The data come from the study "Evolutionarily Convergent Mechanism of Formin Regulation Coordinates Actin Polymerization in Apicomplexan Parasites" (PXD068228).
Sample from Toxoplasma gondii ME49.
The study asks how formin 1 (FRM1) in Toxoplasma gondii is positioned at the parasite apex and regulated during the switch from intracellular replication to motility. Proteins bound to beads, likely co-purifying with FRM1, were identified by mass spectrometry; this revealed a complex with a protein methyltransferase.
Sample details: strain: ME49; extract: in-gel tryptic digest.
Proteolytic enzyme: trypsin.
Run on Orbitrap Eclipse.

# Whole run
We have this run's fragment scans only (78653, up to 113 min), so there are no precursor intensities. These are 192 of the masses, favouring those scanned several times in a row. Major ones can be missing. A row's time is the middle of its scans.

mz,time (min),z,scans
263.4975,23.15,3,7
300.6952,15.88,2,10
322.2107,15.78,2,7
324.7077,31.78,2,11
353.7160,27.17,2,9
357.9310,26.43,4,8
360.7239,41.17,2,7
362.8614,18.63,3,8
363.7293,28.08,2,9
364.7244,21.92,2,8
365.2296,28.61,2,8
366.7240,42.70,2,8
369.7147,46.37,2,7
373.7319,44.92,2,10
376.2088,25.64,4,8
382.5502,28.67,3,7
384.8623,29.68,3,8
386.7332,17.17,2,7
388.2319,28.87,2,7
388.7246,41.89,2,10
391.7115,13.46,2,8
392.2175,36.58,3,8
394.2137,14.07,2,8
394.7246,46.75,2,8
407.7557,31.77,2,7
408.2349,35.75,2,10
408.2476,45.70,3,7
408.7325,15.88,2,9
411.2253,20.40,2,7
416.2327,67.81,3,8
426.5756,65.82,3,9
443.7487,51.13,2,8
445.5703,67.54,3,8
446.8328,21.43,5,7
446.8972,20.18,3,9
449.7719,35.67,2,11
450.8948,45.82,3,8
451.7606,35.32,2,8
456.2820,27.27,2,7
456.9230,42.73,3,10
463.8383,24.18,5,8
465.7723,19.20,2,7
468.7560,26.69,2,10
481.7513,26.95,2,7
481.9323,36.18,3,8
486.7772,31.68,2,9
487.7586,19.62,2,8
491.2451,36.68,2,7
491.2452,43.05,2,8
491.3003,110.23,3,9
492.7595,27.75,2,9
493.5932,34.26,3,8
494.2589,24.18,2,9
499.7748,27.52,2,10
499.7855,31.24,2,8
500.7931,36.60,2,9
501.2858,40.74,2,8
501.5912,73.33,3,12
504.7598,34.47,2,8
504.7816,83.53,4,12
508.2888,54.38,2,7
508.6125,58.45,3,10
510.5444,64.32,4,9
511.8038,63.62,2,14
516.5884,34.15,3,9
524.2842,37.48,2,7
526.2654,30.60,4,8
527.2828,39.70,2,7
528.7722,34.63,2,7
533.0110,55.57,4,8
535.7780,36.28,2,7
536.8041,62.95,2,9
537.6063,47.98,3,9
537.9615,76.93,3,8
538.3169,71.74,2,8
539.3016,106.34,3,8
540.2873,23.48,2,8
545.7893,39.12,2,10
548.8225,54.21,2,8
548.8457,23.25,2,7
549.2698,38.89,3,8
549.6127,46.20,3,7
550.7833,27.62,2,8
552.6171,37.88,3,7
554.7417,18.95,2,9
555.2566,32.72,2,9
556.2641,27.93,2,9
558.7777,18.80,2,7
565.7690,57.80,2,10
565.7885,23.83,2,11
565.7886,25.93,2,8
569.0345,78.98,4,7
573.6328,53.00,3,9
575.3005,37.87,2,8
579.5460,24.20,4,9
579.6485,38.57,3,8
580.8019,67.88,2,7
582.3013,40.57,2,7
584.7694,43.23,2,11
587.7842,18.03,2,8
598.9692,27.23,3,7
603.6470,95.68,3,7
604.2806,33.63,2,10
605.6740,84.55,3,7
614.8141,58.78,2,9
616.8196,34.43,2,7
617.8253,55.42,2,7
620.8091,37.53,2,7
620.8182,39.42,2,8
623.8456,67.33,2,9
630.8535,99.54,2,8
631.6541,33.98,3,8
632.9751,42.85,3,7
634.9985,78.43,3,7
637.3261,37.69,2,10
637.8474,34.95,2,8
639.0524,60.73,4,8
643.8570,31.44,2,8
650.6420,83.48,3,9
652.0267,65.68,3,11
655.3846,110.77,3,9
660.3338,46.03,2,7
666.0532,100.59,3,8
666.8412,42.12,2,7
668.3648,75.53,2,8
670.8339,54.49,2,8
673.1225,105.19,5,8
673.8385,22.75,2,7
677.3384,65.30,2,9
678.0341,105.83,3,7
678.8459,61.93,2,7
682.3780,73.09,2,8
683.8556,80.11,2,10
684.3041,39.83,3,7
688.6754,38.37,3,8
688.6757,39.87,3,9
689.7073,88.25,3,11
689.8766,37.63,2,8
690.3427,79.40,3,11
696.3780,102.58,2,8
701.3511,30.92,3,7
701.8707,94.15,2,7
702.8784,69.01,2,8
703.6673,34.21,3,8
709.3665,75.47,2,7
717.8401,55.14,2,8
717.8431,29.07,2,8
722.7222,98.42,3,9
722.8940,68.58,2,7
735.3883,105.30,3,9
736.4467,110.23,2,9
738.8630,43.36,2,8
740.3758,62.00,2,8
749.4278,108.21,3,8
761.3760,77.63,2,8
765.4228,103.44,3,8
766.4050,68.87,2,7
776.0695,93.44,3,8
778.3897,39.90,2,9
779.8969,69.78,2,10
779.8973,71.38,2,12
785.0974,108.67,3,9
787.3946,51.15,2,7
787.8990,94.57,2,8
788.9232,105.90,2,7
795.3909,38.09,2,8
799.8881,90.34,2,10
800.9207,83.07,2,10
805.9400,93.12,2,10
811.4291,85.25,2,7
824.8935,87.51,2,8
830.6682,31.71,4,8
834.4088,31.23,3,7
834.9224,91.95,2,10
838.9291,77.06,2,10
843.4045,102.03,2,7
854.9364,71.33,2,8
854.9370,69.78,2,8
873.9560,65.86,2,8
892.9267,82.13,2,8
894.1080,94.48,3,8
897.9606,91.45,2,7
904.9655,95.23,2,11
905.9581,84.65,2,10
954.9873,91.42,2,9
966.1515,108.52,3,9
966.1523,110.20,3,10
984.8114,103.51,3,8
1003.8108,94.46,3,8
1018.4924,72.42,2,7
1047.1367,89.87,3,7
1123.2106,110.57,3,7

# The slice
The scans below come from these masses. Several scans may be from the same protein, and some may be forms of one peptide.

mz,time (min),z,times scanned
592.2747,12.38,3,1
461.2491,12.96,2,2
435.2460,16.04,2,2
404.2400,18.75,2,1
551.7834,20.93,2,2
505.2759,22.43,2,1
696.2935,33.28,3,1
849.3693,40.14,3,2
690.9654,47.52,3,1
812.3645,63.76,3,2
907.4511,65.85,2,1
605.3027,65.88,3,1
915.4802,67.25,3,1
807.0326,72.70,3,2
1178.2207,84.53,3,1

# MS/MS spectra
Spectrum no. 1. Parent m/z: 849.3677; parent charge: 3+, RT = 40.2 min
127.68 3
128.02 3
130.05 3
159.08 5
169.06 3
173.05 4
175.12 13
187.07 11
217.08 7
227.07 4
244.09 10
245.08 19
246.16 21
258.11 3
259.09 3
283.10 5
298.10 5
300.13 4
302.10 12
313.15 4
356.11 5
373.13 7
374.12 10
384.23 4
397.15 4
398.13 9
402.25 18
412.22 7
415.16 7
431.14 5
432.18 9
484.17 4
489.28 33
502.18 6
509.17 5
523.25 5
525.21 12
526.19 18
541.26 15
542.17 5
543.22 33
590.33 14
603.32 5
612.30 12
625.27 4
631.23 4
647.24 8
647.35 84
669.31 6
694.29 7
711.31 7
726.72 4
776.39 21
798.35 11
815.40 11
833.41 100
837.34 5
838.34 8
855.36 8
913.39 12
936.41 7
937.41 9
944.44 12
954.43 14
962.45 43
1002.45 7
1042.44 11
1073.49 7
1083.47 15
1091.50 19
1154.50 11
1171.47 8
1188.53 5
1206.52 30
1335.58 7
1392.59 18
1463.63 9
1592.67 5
Assignment: DGAGNQPASGVEAGEDEEGEGTSGVAR
Conf.: 0.99
Next best: none
From: GYF domain-containing protein (TGME49_298610, A0A125YK80)
Identified fragments: y1 175.12, y2 246.16, y4 402.25, y5 489.28, y6 590.33, y7 647.35, y8 776.39, y9 833.41, y10 962.45, y11 1091.50, y12 1206.52, y13 1335.58, y14 1392.59, y15 1463.63, y16 1592.67, y21^2 1002.45, b2 173.05, b3 244.09, b5 415.16, b6 543.22, b8 711.31, b9 798.35, b10 855.36, b11 954.43, b12 1083.47, b13 1154.50, y9-H2O 815.40, y10-H2O 944.44, y11-H2O 1073.49, y12-H2O 1188.53, b4-H2O 283.10, b5-H2O 397.15, b5-NH3 398.13, b6-H2O 525.21, b6-NH3 526.19, b8-NH3 694.29, b10-H2O 837.34, b10-NH3 838.34, b11-H2O 936.41, b11-NH3 937.41, internal AS 159.08, internal GE-H2O 169.06, internal GE 187.07, internal ED-CO 217.08, internal ED-H2O 227.07, internal ED 245.08, internal EE 259.09, internal GNQ 300.13, internal GED 302.10, internal PASG 313.15, internal EDE-H2O 356.11, internal AGED 373.13, internal EDE 374.12, internal PASGV 412.22, internal GEDE 431.14, internal PASGVE 541.26

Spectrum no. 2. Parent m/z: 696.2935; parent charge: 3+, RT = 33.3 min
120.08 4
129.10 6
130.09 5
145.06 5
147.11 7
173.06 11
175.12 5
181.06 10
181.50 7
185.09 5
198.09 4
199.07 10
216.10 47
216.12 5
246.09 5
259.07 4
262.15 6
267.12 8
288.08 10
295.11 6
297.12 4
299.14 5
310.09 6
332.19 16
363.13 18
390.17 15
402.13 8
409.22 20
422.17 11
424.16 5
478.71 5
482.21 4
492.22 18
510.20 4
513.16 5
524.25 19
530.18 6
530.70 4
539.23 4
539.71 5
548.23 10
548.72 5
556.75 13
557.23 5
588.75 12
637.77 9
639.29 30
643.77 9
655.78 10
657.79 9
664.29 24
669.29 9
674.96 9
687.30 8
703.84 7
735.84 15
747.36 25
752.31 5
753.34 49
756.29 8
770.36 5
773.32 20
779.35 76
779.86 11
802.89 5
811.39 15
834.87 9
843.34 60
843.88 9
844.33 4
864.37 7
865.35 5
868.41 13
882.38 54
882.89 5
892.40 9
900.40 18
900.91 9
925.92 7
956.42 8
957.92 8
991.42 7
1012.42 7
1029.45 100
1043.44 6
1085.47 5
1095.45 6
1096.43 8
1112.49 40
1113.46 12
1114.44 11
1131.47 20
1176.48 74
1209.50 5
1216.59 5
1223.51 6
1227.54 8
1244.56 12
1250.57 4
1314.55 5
Assignment: DGDNQSRPSSSLM(ox)GDDFSR
Conf.: 0.99
Next best: none
From: GYF domain-containing protein (TGME49_298610, A0A125YK80)
Identified fragments: y1 175.12, y2 262.15, y3 409.22, y4 524.25, y7 843.34, y7^2 422.17, y8 956.42, y8^2 478.71, y9 1043.44, y12 1314.55, y12^2 657.79, y13^2 735.84, y14^2 779.35, y16^2 900.40, y17^2 957.92, b2 173.06, b3 288.08, b4 402.13, b5 530.18, b7 773.32, b11 1131.47, b12 1244.56, y7-CH4SO^2 390.17, y10-H2O 1112.49, y12-CH4SO 1250.57, y13-CH4SO^2 703.84, y14-CH4SO^2 747.36, y14-H2O^2 770.36, y15-NH3^2 834.87, y16-CH4SO^2 868.41, y17-CH4SO^2 925.92, b5-NH3 513.16, b7-NH3 756.29, b11-H2O 1113.46, b11-NH3 1114.44, b11-H2O^2 557.23, b12-NH3 1227.54, b13-H2O^2 687.30, a2 145.06, parent-CH4SO^3 674.96, imm F 120.08

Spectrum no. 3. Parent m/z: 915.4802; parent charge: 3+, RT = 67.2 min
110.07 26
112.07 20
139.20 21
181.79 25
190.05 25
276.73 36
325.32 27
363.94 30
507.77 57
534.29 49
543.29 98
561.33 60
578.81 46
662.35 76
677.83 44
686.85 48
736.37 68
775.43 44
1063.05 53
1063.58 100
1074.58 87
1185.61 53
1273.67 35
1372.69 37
Assignment: HRPVAPPC(cam)VAASEVAQGEILGATGGATK
Conf.: 0.90
Next best: none
From: GYF domain-containing protein (TGME49_298610, A0A125YK80)
Identified fragments: y6 534.29, y8 662.35, y9 775.43, y12 1074.58, y14 1273.67, b5 561.33, b9^2 507.77, b10^2 543.29, b11^2 578.81, b13 1372.69, b13^2 686.85, b14^2 736.37, y13-NH3 1185.61, b13-H2O^2 677.83, imm H 110.07

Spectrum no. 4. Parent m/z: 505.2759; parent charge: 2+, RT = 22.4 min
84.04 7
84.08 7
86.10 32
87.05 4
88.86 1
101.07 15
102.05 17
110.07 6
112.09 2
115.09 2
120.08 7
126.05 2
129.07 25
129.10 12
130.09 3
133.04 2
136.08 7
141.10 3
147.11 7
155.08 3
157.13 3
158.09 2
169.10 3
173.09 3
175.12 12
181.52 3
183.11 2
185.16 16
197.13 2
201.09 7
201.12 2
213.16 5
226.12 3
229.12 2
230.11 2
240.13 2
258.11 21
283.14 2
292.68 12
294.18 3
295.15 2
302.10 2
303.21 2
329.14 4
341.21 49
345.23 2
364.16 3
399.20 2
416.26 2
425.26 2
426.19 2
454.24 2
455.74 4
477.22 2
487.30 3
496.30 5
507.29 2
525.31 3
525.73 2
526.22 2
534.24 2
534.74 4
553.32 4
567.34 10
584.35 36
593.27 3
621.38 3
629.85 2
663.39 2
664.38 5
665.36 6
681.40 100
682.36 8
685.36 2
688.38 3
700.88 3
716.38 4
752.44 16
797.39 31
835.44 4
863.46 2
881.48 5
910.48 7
Assignment: GAEAPPAAGLR
Conf.: 0.99
Next best: none
From: GYF domain-containing protein (TGME49_298610, A0A125YK80)
Identified fragments: y1 175.12, y3 345.23, y4 416.26, y5 487.30, y6 584.35, y6^2 292.68, y7 681.40, y7^2 341.21, y8 752.44, y9 881.48, b2 129.07, b3 258.11, b4 329.14, b10 835.44, y1-NH3 158.09, y7-NH3 664.38, a2 101.07, a3 230.11, internal AP-CO 141.10, internal AP 169.10, internal AE-CO 173.09, internal AE 201.09, internal PAA 240.13, internal PPAAGL 507.29, imm E-H2O 84.04, imm L/I 86.10, imm E 102.05, imm R-NH3 112.09

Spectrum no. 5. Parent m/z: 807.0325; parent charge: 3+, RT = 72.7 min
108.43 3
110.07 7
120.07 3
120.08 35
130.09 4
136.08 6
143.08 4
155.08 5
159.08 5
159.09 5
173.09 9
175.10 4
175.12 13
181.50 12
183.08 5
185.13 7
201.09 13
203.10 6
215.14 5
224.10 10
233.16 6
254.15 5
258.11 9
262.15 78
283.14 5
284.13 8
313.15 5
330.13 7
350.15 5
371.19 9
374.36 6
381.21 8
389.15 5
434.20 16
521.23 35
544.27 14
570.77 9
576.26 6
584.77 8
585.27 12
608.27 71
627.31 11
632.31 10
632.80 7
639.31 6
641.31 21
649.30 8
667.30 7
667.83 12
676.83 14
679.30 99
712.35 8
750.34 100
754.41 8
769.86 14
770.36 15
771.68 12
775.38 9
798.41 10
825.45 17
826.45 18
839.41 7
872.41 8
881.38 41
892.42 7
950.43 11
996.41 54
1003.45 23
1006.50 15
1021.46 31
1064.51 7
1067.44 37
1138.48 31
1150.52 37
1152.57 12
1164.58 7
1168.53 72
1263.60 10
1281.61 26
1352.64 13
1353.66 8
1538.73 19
Assignment: EAELSHPGEAFLAADMAASSGDSR
Conf.: 0.99
Next best: none
From: GYF domain-containing protein (TGME49_298610, A0A125YK80)
Identified fragments: y1 175.12, y2 262.15, y4 434.20, y5 521.23, y6 608.27, y7 679.30, y8 750.34, y9 881.38, y10 996.41, y11 1067.44, y12 1138.48, b2 201.09, b3 330.13, b6 667.30, b9 950.43, b10 1021.46, b11 1168.53, b11^2 584.77, b12 1281.61, b12^2 641.31, b13 1352.64, b13^2 676.83, b14^2 712.35, b15 1538.73, b15^2 769.86, b2-H2O 183.08, b6-H2O 649.30, b10-H2O 1003.45, b11-H2O 1150.52, b12-H2O 1263.60, b12-H2O^2 632.31, b13-H2O^2 667.83, a2 173.09, internal AA 143.08, internal PG 155.08, internal AS 159.08, internal LA 185.13, internal GEA 258.11, internal PGE 284.13, internal LAAD 371.19, internal AADM 389.15, imm H 110.07, imm F 120.08, b15^2 iso1 770.36

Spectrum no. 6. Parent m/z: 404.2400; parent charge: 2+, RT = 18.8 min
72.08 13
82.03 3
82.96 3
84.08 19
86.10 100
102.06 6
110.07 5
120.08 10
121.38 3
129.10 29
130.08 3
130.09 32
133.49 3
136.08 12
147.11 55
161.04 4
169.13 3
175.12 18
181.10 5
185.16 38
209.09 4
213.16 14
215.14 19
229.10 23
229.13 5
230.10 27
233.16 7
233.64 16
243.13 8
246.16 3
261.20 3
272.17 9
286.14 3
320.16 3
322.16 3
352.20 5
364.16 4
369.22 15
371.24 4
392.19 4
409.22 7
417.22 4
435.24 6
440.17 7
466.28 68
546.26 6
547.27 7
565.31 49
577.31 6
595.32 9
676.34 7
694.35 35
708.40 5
Assignment: VLEPPPR
Conf.: 0.99
Next best: none
From: GYF domain-containing protein (TGME49_298610, A0A125YK80)
Identified fragments: y1 175.12, y2 272.17, y3 369.22, y4 466.28, y4^2 233.64, y5 595.32, y6 708.40, b2 213.16, y3-NH3 352.20, y5-H2O 577.31, a2 185.16, internal LE-CO 215.14, internal LE 243.13, imm V 72.08, imm L/I 86.10, imm E 102.06

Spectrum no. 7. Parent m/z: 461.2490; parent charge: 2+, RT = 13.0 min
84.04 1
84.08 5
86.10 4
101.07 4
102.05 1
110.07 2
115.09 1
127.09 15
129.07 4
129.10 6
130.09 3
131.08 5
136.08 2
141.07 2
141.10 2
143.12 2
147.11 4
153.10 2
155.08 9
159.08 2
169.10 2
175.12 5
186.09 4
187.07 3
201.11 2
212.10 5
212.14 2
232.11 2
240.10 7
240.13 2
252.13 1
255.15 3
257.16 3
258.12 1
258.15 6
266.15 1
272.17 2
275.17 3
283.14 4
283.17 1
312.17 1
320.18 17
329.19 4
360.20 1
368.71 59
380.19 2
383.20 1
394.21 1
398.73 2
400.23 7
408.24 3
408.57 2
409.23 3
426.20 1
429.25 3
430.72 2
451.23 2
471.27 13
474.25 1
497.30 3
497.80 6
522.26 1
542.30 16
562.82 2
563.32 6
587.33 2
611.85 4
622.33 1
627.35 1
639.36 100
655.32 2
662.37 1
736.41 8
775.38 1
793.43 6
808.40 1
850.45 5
Assignment: AGGPPAAAGPR
Conf.: 0.99
Next best: none
From: GYF domain-containing protein (TGME49_298610, A0A125YK80)
Identified fragments: y1 175.12, y2 272.17, y3 329.19, y4 400.23, y5 471.27, y6 542.30, y7 639.36, y7^2 320.18, y8 736.41, y8^2 368.71, y9 793.43, y10 850.45, b2 129.07, b3 186.09, b4 283.14, b5 380.19, b6 451.23, b7 522.26, y2-NH3 255.15, y3-NH3 312.17, y4-NH3 383.20, y7-NH3 622.33, y8-NH3^2 360.20, a2 101.07, internal GP-CO 127.09, internal PA-CO 141.10, internal GP 155.08, internal PA 169.10, internal GGP 212.10, internal PAA 240.13, internal GPP 252.13, internal PPA 266.15

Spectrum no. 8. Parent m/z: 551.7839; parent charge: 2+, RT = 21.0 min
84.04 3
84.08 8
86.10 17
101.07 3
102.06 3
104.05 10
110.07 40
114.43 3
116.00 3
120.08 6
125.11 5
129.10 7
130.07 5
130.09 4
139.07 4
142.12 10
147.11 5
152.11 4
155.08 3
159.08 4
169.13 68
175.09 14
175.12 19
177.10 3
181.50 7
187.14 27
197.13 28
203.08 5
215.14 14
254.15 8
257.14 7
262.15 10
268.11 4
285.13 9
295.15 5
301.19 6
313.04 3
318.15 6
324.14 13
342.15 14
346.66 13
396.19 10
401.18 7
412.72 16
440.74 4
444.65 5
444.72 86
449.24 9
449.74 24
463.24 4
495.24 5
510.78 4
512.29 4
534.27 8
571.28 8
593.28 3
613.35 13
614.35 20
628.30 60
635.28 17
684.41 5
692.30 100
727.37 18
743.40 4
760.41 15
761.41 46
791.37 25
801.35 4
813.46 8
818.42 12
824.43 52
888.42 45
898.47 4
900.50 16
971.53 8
Assignment: LTPVGPM(ox)ESR
Conf.: 0.99
Next best: none
From: GYF domain-containing protein (TGME49_298610, A0A125YK80)
Identified fragments: y1 175.12, y2 262.15, y5 635.28, y5^2 318.15, y6 692.30, y6^2 346.66, y7 791.37, y7^2 396.19, y8 888.42, y8^2 444.72, y9^2 495.24, b2 215.14, y5-CH4SO 571.28, y6-CH4SO 628.30, y7-CH4SO 727.37, y8-CH4SO 824.43, y8-CH4SO^2 412.72, y9-CH4SO^2 463.24, b2-H2O 197.13, a2 187.14, internal PVG 254.15, imm E-H2O 84.04, imm L/I 86.10, imm E 102.06, imm M 104.05

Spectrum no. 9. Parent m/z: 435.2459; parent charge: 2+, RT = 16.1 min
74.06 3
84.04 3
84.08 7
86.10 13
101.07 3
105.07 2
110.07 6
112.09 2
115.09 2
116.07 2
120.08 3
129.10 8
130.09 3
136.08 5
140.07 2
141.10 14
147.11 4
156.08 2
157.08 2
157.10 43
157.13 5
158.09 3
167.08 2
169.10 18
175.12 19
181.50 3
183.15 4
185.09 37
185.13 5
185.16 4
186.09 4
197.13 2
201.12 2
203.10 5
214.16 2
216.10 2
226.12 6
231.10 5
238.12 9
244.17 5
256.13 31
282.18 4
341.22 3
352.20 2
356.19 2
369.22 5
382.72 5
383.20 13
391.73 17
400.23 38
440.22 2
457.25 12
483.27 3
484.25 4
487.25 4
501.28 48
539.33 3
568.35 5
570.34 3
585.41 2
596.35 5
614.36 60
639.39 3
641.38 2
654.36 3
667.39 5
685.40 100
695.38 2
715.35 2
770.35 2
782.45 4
Assignment: SPALTPQR
Conf.: 0.99
Next best: none
From: GYF domain-containing protein (TGME49_298610, A0A125YK80)
Identified fragments: y1 175.12, y3 400.23, y4 501.28, y5 614.36, y6 685.40, y7 782.45, y7^2 391.73, b2 185.09, b3 256.13, b4 369.22, y1-NH3 158.09, y3-NH3 383.20, y4-H2O 483.27, y4-NH3 484.25, y5-H2O 596.35, y6-H2O 667.39, y7-H2O^2 382.72, b2-H2O 167.08, b3-H2O 238.12, a2 157.10, a4 341.22, internal PA-CO 141.10, internal AL-CO 157.13, internal PA 169.10, internal AL 185.13, internal PQ 226.12, internal PAL 282.18, imm T 74.06, imm Q-NH3 84.04, imm L/I 86.10, imm Q 101.07, imm R-NH3 112.09

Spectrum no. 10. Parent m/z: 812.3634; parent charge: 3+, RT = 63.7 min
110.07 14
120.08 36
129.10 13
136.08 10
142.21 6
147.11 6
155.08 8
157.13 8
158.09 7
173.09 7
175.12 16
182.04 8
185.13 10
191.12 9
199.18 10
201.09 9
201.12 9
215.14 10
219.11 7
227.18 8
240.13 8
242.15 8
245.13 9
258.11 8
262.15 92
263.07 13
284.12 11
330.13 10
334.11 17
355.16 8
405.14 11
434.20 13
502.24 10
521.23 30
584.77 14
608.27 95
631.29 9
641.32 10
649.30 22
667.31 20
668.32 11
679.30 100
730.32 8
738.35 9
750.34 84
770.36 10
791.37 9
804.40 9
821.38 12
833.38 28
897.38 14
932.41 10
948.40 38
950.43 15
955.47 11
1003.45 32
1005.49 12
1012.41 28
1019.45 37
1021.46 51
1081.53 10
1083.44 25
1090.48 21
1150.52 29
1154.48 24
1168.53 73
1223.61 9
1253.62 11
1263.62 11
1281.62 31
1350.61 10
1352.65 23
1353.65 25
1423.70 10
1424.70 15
Against scan 5, this peptide measures about 15.99 Da heavier. Recurring here: that scan's b13, y1, y2, y4, y5, y6, y7 and y8. Shifted by that mass: that scan's y9 to 897.38, y10 to 1012.41, y11 to 1083.44, y12 to 1154.48.
Assignment: EAELSHPGEAFLAADM(ox)AASSGDSR
Conf.: 0.99
Next best: none
From: GYF domain-containing protein (TGME49_298610, A0A125YK80)
Identified fragments: y1 175.12, y2 262.15, y4 434.20, y5 521.23, y6 608.27, y7 679.30, y8 750.34, y9 897.38, y10 1012.41, y11 1083.44, y12 1154.48, b2 201.09, b3 330.13, b6 667.31, b8 821.38, b9 950.43, b10 1021.46, b11 1168.53, b11^2 584.77, b12 1281.62, b13 1352.65, b14 1423.70, y1-NH3 158.09, y2-NH3 245.13, y10-CH4SO 948.40, y11-CH4SO 1019.45, y12-CH4SO 1090.48, b6-H2O 649.30, b9-H2O 932.41, b10-H2O 1003.45, b11-H2O 1150.52, b12-H2O 1263.62, a2 173.09, a12 1253.62, internal PG 155.08, internal LA-CO 157.13, internal LA 185.13, internal AF-CO 191.12, internal AF 219.11, internal GEA 258.11, internal DM(ox) 263.07, internal PGE 284.12, internal ADM(ox) 334.11, internal PGEA 355.16, imm H 110.07, imm F 120.08, b13 iso1 1353.65, b14 iso1 1424.70

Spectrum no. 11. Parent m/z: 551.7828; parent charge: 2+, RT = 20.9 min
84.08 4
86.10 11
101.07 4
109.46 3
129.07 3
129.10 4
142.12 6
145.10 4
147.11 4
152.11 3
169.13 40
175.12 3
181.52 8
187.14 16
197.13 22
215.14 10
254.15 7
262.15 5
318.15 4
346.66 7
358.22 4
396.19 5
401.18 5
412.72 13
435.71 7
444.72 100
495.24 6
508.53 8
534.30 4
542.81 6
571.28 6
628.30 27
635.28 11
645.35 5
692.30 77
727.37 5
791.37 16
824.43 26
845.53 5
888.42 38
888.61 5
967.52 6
Same precursor as scan 8 and at about the same time. The peaks in common include scan 8's y5^2, y6, y6^2, y7, y7^2, y8, y8^2 and y9^2.
Assignment: LTPVGPM(ox)ESR
Conf.: 0.99
Next best: none
From: GYF domain-containing protein (TGME49_298610, A0A125YK80)
Identified fragments: y1 175.12, y2 262.15, y5 635.28, y5^2 318.15, y6 692.30, y6^2 346.66, y7 791.37, y7^2 396.19, y8 888.42, y8^2 444.72, y9^2 495.24, b2 215.14, y6-CH4SO 628.30, y7-CH4SO 727.37, y8-CH4SO 824.43, y8-CH4SO^2 412.72, y8-H2O^2 435.71, b2-H2O 197.13, a2 187.14, internal PVG 254.15, internal VGPM(ox) 401.18, imm L/I 86.10

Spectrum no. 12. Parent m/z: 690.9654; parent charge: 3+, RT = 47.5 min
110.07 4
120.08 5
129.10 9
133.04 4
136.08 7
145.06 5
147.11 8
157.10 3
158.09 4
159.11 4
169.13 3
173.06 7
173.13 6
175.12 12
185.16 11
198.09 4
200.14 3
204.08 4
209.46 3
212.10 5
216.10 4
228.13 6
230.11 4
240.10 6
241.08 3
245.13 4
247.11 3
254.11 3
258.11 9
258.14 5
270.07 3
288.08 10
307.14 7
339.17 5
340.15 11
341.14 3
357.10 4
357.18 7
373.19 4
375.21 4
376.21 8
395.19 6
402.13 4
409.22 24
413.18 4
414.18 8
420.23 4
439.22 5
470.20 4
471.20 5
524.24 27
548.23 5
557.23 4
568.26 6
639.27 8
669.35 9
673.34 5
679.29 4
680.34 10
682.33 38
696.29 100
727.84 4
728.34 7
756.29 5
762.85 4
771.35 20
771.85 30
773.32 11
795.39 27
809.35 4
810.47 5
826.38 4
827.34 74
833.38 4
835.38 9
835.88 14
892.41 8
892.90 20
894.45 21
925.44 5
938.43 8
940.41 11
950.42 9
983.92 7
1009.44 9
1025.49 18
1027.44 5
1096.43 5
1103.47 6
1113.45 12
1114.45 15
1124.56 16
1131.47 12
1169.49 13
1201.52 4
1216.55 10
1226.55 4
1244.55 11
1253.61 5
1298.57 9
Relative to scan 2, the neutral mass is about 15.98 Da lighter. Recurring here: scan 2's b3, b4, b7, b11, b12, y1, y3 and y4. Moved by the same mass, divided by the ion's charge: scan 2's y8 to 940.41, y9 to 1027.44, y12 to 1298.57, y13^2 to 727.84, y14^2 to 771.35.
Assignment: DGDNQSRPSSSLMGDDFSR
Conf.: 0.99
Next best: none
From: GYF domain-containing protein (TGME49_298610, A0A125YK80)
Identified fragments: y1 175.12, y3 409.22, y4 524.24, y5 639.27, y6 696.29, y7 827.34, y8 940.41, y9 1027.44, y11 1201.52, y12 1298.57, y13^2 727.84, y14^2 771.35, y15^2 835.38, y16^2 892.41, b2 173.06, b3 288.08, b4 402.13, b7 773.32, b11 1131.47, b12 1244.55, y1-NH3 158.09, y2-NH3 245.13, y4-NH3^2 254.11, y9-H2O 1009.44, y14-NH3^2 762.85, y15-H2O^2 826.38, b3-H2O 270.07, b7-NH3 756.29, b9-H2O^2 470.20, b11-H2O 1113.45, b11-NH3 1114.45, b11-H2O^2 557.23, b12-H2O 1226.55, b13-H2O^2 679.29, a2 145.06, a11 1103.47, a12 1216.55, internal QS-H2O 198.09, internal QS 216.10, imm F 120.08, y13^2 iso1 728.34, y14^2 iso1 771.85, y15^2 iso1 835.88

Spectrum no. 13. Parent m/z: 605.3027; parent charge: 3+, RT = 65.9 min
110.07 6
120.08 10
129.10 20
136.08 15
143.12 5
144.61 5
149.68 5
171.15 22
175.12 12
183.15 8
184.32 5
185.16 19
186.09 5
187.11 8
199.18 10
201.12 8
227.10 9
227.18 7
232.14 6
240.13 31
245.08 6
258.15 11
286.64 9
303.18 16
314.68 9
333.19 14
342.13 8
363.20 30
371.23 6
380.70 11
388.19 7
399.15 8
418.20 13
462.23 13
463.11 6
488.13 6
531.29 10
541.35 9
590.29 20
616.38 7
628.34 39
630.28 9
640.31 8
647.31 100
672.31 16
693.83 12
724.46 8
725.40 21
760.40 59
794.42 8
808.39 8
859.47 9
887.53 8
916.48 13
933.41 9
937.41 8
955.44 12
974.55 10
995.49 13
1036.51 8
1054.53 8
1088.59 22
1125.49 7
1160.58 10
Assignment: ASVLGPEDEGVLGQETGR
Conf.: 0.99
Next best: none
From: GYF domain-containing protein (TGME49_298610, A0A125YK80)
Identified fragments: y1 175.12, y2 232.14, y3 333.19, y4 462.23, y5 590.29, y6 647.31, y7 760.40, y7^2 380.70, y8 859.47, y9 916.48, y13^2 693.83, b3 258.15, b4 371.23, b10 955.44, y5-H2O^2 286.64, y6-NH3 630.28, b3-H2O 240.13, b10-H2O 937.41, b11-H2O 1036.51, internal GQ 186.09, internal SV 187.11, internal PE 227.10, internal ED 245.08, internal PED 342.13, internal GPED 399.15

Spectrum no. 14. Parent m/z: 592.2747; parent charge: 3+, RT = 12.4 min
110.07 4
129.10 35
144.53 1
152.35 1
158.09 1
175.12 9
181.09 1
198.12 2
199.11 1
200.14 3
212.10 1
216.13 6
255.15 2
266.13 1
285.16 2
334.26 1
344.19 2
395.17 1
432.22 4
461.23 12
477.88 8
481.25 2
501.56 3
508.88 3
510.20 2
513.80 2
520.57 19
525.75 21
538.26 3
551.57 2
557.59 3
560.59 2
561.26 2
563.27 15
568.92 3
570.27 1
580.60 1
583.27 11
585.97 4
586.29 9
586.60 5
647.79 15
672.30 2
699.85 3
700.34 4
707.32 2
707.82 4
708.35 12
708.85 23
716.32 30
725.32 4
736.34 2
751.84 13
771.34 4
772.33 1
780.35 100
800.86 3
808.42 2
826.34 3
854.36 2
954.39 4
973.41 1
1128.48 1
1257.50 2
Assignment: SKGAHEDEGRFEGAER
Conf.: 0.99
Next best: none
From: GYF domain-containing protein (TGME49_298610, A0A125YK80)
Identified fragments: y1 175.12, y4 432.22, y5 561.26, y8^2 461.23, y9^2 525.75, y10^2 583.27, y11^2 647.79, y12^2 716.32, y13^2 751.84, y13^3 501.56, y14^2 780.35, y14^3 520.57, y15^3 563.27, b2 216.13, b4 344.19, b5 481.25, b7 725.32, b8 854.36, b12^2 672.30, b14^2 736.34, b15^2 800.86, y1-NH3 158.09, y14-H2O^2 771.34, b2-H2O 198.12, b2-NH3 199.11, b3-H2O 255.15, b7-H2O 707.32, parent-NH3^3 586.60, internal GAH 266.13, internal GAHE 395.17, imm H 110.07

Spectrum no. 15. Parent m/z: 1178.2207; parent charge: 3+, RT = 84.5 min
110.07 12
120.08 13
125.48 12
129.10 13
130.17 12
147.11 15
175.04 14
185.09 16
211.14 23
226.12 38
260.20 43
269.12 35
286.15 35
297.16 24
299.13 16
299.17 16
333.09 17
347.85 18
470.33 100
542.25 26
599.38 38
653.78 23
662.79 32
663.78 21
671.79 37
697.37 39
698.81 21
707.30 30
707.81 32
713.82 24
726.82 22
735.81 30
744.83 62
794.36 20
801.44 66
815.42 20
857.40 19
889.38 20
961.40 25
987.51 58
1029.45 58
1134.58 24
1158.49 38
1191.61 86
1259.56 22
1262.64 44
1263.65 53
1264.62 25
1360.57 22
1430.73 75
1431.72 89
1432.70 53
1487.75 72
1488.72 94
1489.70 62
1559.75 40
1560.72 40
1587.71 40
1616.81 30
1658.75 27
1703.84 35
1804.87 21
Assignment: ERPSVQC(cam)GDETTAGVAATSGAGPAAGFWSDEPIIK
Conf.: 0.90
Next best: none
From: GYF domain-containing protein (TGME49_298610, A0A125YK80)
Identified fragments: y1 147.11, y2 260.20, y4 470.33, y5 599.38, y7 801.44, y8 987.51, y9 1134.58, y10 1191.61, y11 1262.64, y13 1430.73, y14 1487.75, b2 286.15, b6 697.37, b7 857.40, b9 1029.45, b10 1158.49, b12 1360.57, b14^2 744.83, b15 1587.71, b15^2 794.36, b16 1658.75, y1-H2O 129.10, b2-NH3 269.12, b12-H2O^2 671.79, b13-H2O^2 707.30, b13-NH3^2 707.81, b14-H2O^2 735.81, internal PS 185.09, internal PI 211.14, internal AGP 226.12, internal AGPA 297.16, internal AGVA 299.17, internal C(cam)GD 333.09, imm F 120.08, y13 iso1 1431.72

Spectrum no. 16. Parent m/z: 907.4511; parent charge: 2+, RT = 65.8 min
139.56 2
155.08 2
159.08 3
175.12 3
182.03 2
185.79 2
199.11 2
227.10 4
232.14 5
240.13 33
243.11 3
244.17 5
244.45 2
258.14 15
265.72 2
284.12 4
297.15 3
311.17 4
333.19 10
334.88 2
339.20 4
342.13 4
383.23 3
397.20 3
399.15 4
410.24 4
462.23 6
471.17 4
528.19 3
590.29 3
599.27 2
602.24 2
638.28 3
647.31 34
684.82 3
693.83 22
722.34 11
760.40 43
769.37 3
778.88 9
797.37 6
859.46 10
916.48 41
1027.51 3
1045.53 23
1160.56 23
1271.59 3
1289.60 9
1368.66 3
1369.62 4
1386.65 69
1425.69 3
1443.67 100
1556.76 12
The same neutral mass as scan 13, in a different charge state and at about the same time. The peaks in common include that scan's y3, y4, y5, y6, y7, y8, y9 and y13^2.
Assignment: ASVLGPEDEGVLGQETGR
Conf.: 0.99
Next best: none
From: GYF domain-containing protein (TGME49_298610, A0A125YK80)
Identified fragments: y1 175.12, y2 232.14, y3 333.19, y4 462.23, y5 590.29, y6 647.31, y7 760.40, y8 859.46, y9 916.48, y10 1045.53, y11 1160.56, y12 1289.60, y13 1386.65, y13^2 693.83, y14 1443.67, y14^2 722.34, y15 1556.76, y15^2 778.88, b2 159.08, b3 258.14, b8 769.37, y10-H2O 1027.51, y12-H2O 1271.59, y13-NH3 1369.62, y13-H2O^2 684.82, b3-H2O 240.13, b5-H2O 410.24, internal GP 155.08, internal PE-CO 199.11, internal PE 227.10, internal GPE 284.12, internal PED 342.13, internal GPED 399.15, internal PEDE 471.17, internal PEDEG 528.19

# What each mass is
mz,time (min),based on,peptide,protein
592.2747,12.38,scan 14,SKGAHEDEGRFEGAER,GYF domain-containing protein (A0A125YK80)
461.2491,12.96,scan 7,AGGPPAAAGPR,GYF domain-containing protein (A0A125YK80)
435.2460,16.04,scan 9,SPALTPQR,GYF domain-containing protein (A0A125YK80)
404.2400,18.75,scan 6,VLEPPPR,GYF domain-containing protein (A0A125YK80)
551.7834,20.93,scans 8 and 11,LTPVGPM(ox)ESR,GYF domain-containing protein (A0A125YK80)
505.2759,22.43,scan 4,GAEAPPAAGLR,GYF domain-containing protein (A0A125YK80)
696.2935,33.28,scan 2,DGDNQSRPSSSLM(ox)GDDFSR,GYF domain-containing protein (A0A125YK80)
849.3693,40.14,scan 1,DGAGNQPASGVEAGEDEEGEGTSGVAR,GYF domain-containing protein (A0A125YK80)
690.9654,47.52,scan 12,DGDNQSRPSSSLMGDDFSR,GYF domain-containing protein (A0A125YK80)
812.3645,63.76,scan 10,EAELSHPGEAFLAADM(ox)AASSGDSR,GYF domain-containing protein (A0A125YK80)
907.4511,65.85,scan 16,ASVLGPEDEGVLGQETGR,GYF domain-containing protein (A0A125YK80)
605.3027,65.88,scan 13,ASVLGPEDEGVLGQETGR,GYF domain-containing protein (A0A125YK80)
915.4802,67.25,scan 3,HRPVAPPC(cam)VAASEVAQGEILGATGGATK,GYF domain-containing protein (A0A125YK80)
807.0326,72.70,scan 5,EAELSHPGEAFLAADMAASSGDSR,GYF domain-containing protein (A0A125YK80)
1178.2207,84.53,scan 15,ERPSVQC(cam)GDETTAGVAATSGAGPAAGFWSDEPIIK,GYF domain-containing protein (A0A125YK80)

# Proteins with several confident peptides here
- Scans 1, 2, 3, 4, 5, 6, 7, 8, 9, 10, 11, 12, 13, 14, 15 and 16: 12 peptides of GYF domain-containing protein (TGME49_298610, A0A125YK80). These scans cover residues 780-797, 806-827, 845-890, 906-947, 950-977, 985-994, 1026-1033, 1044-1059 and 1066-1089 of its 2331 residues.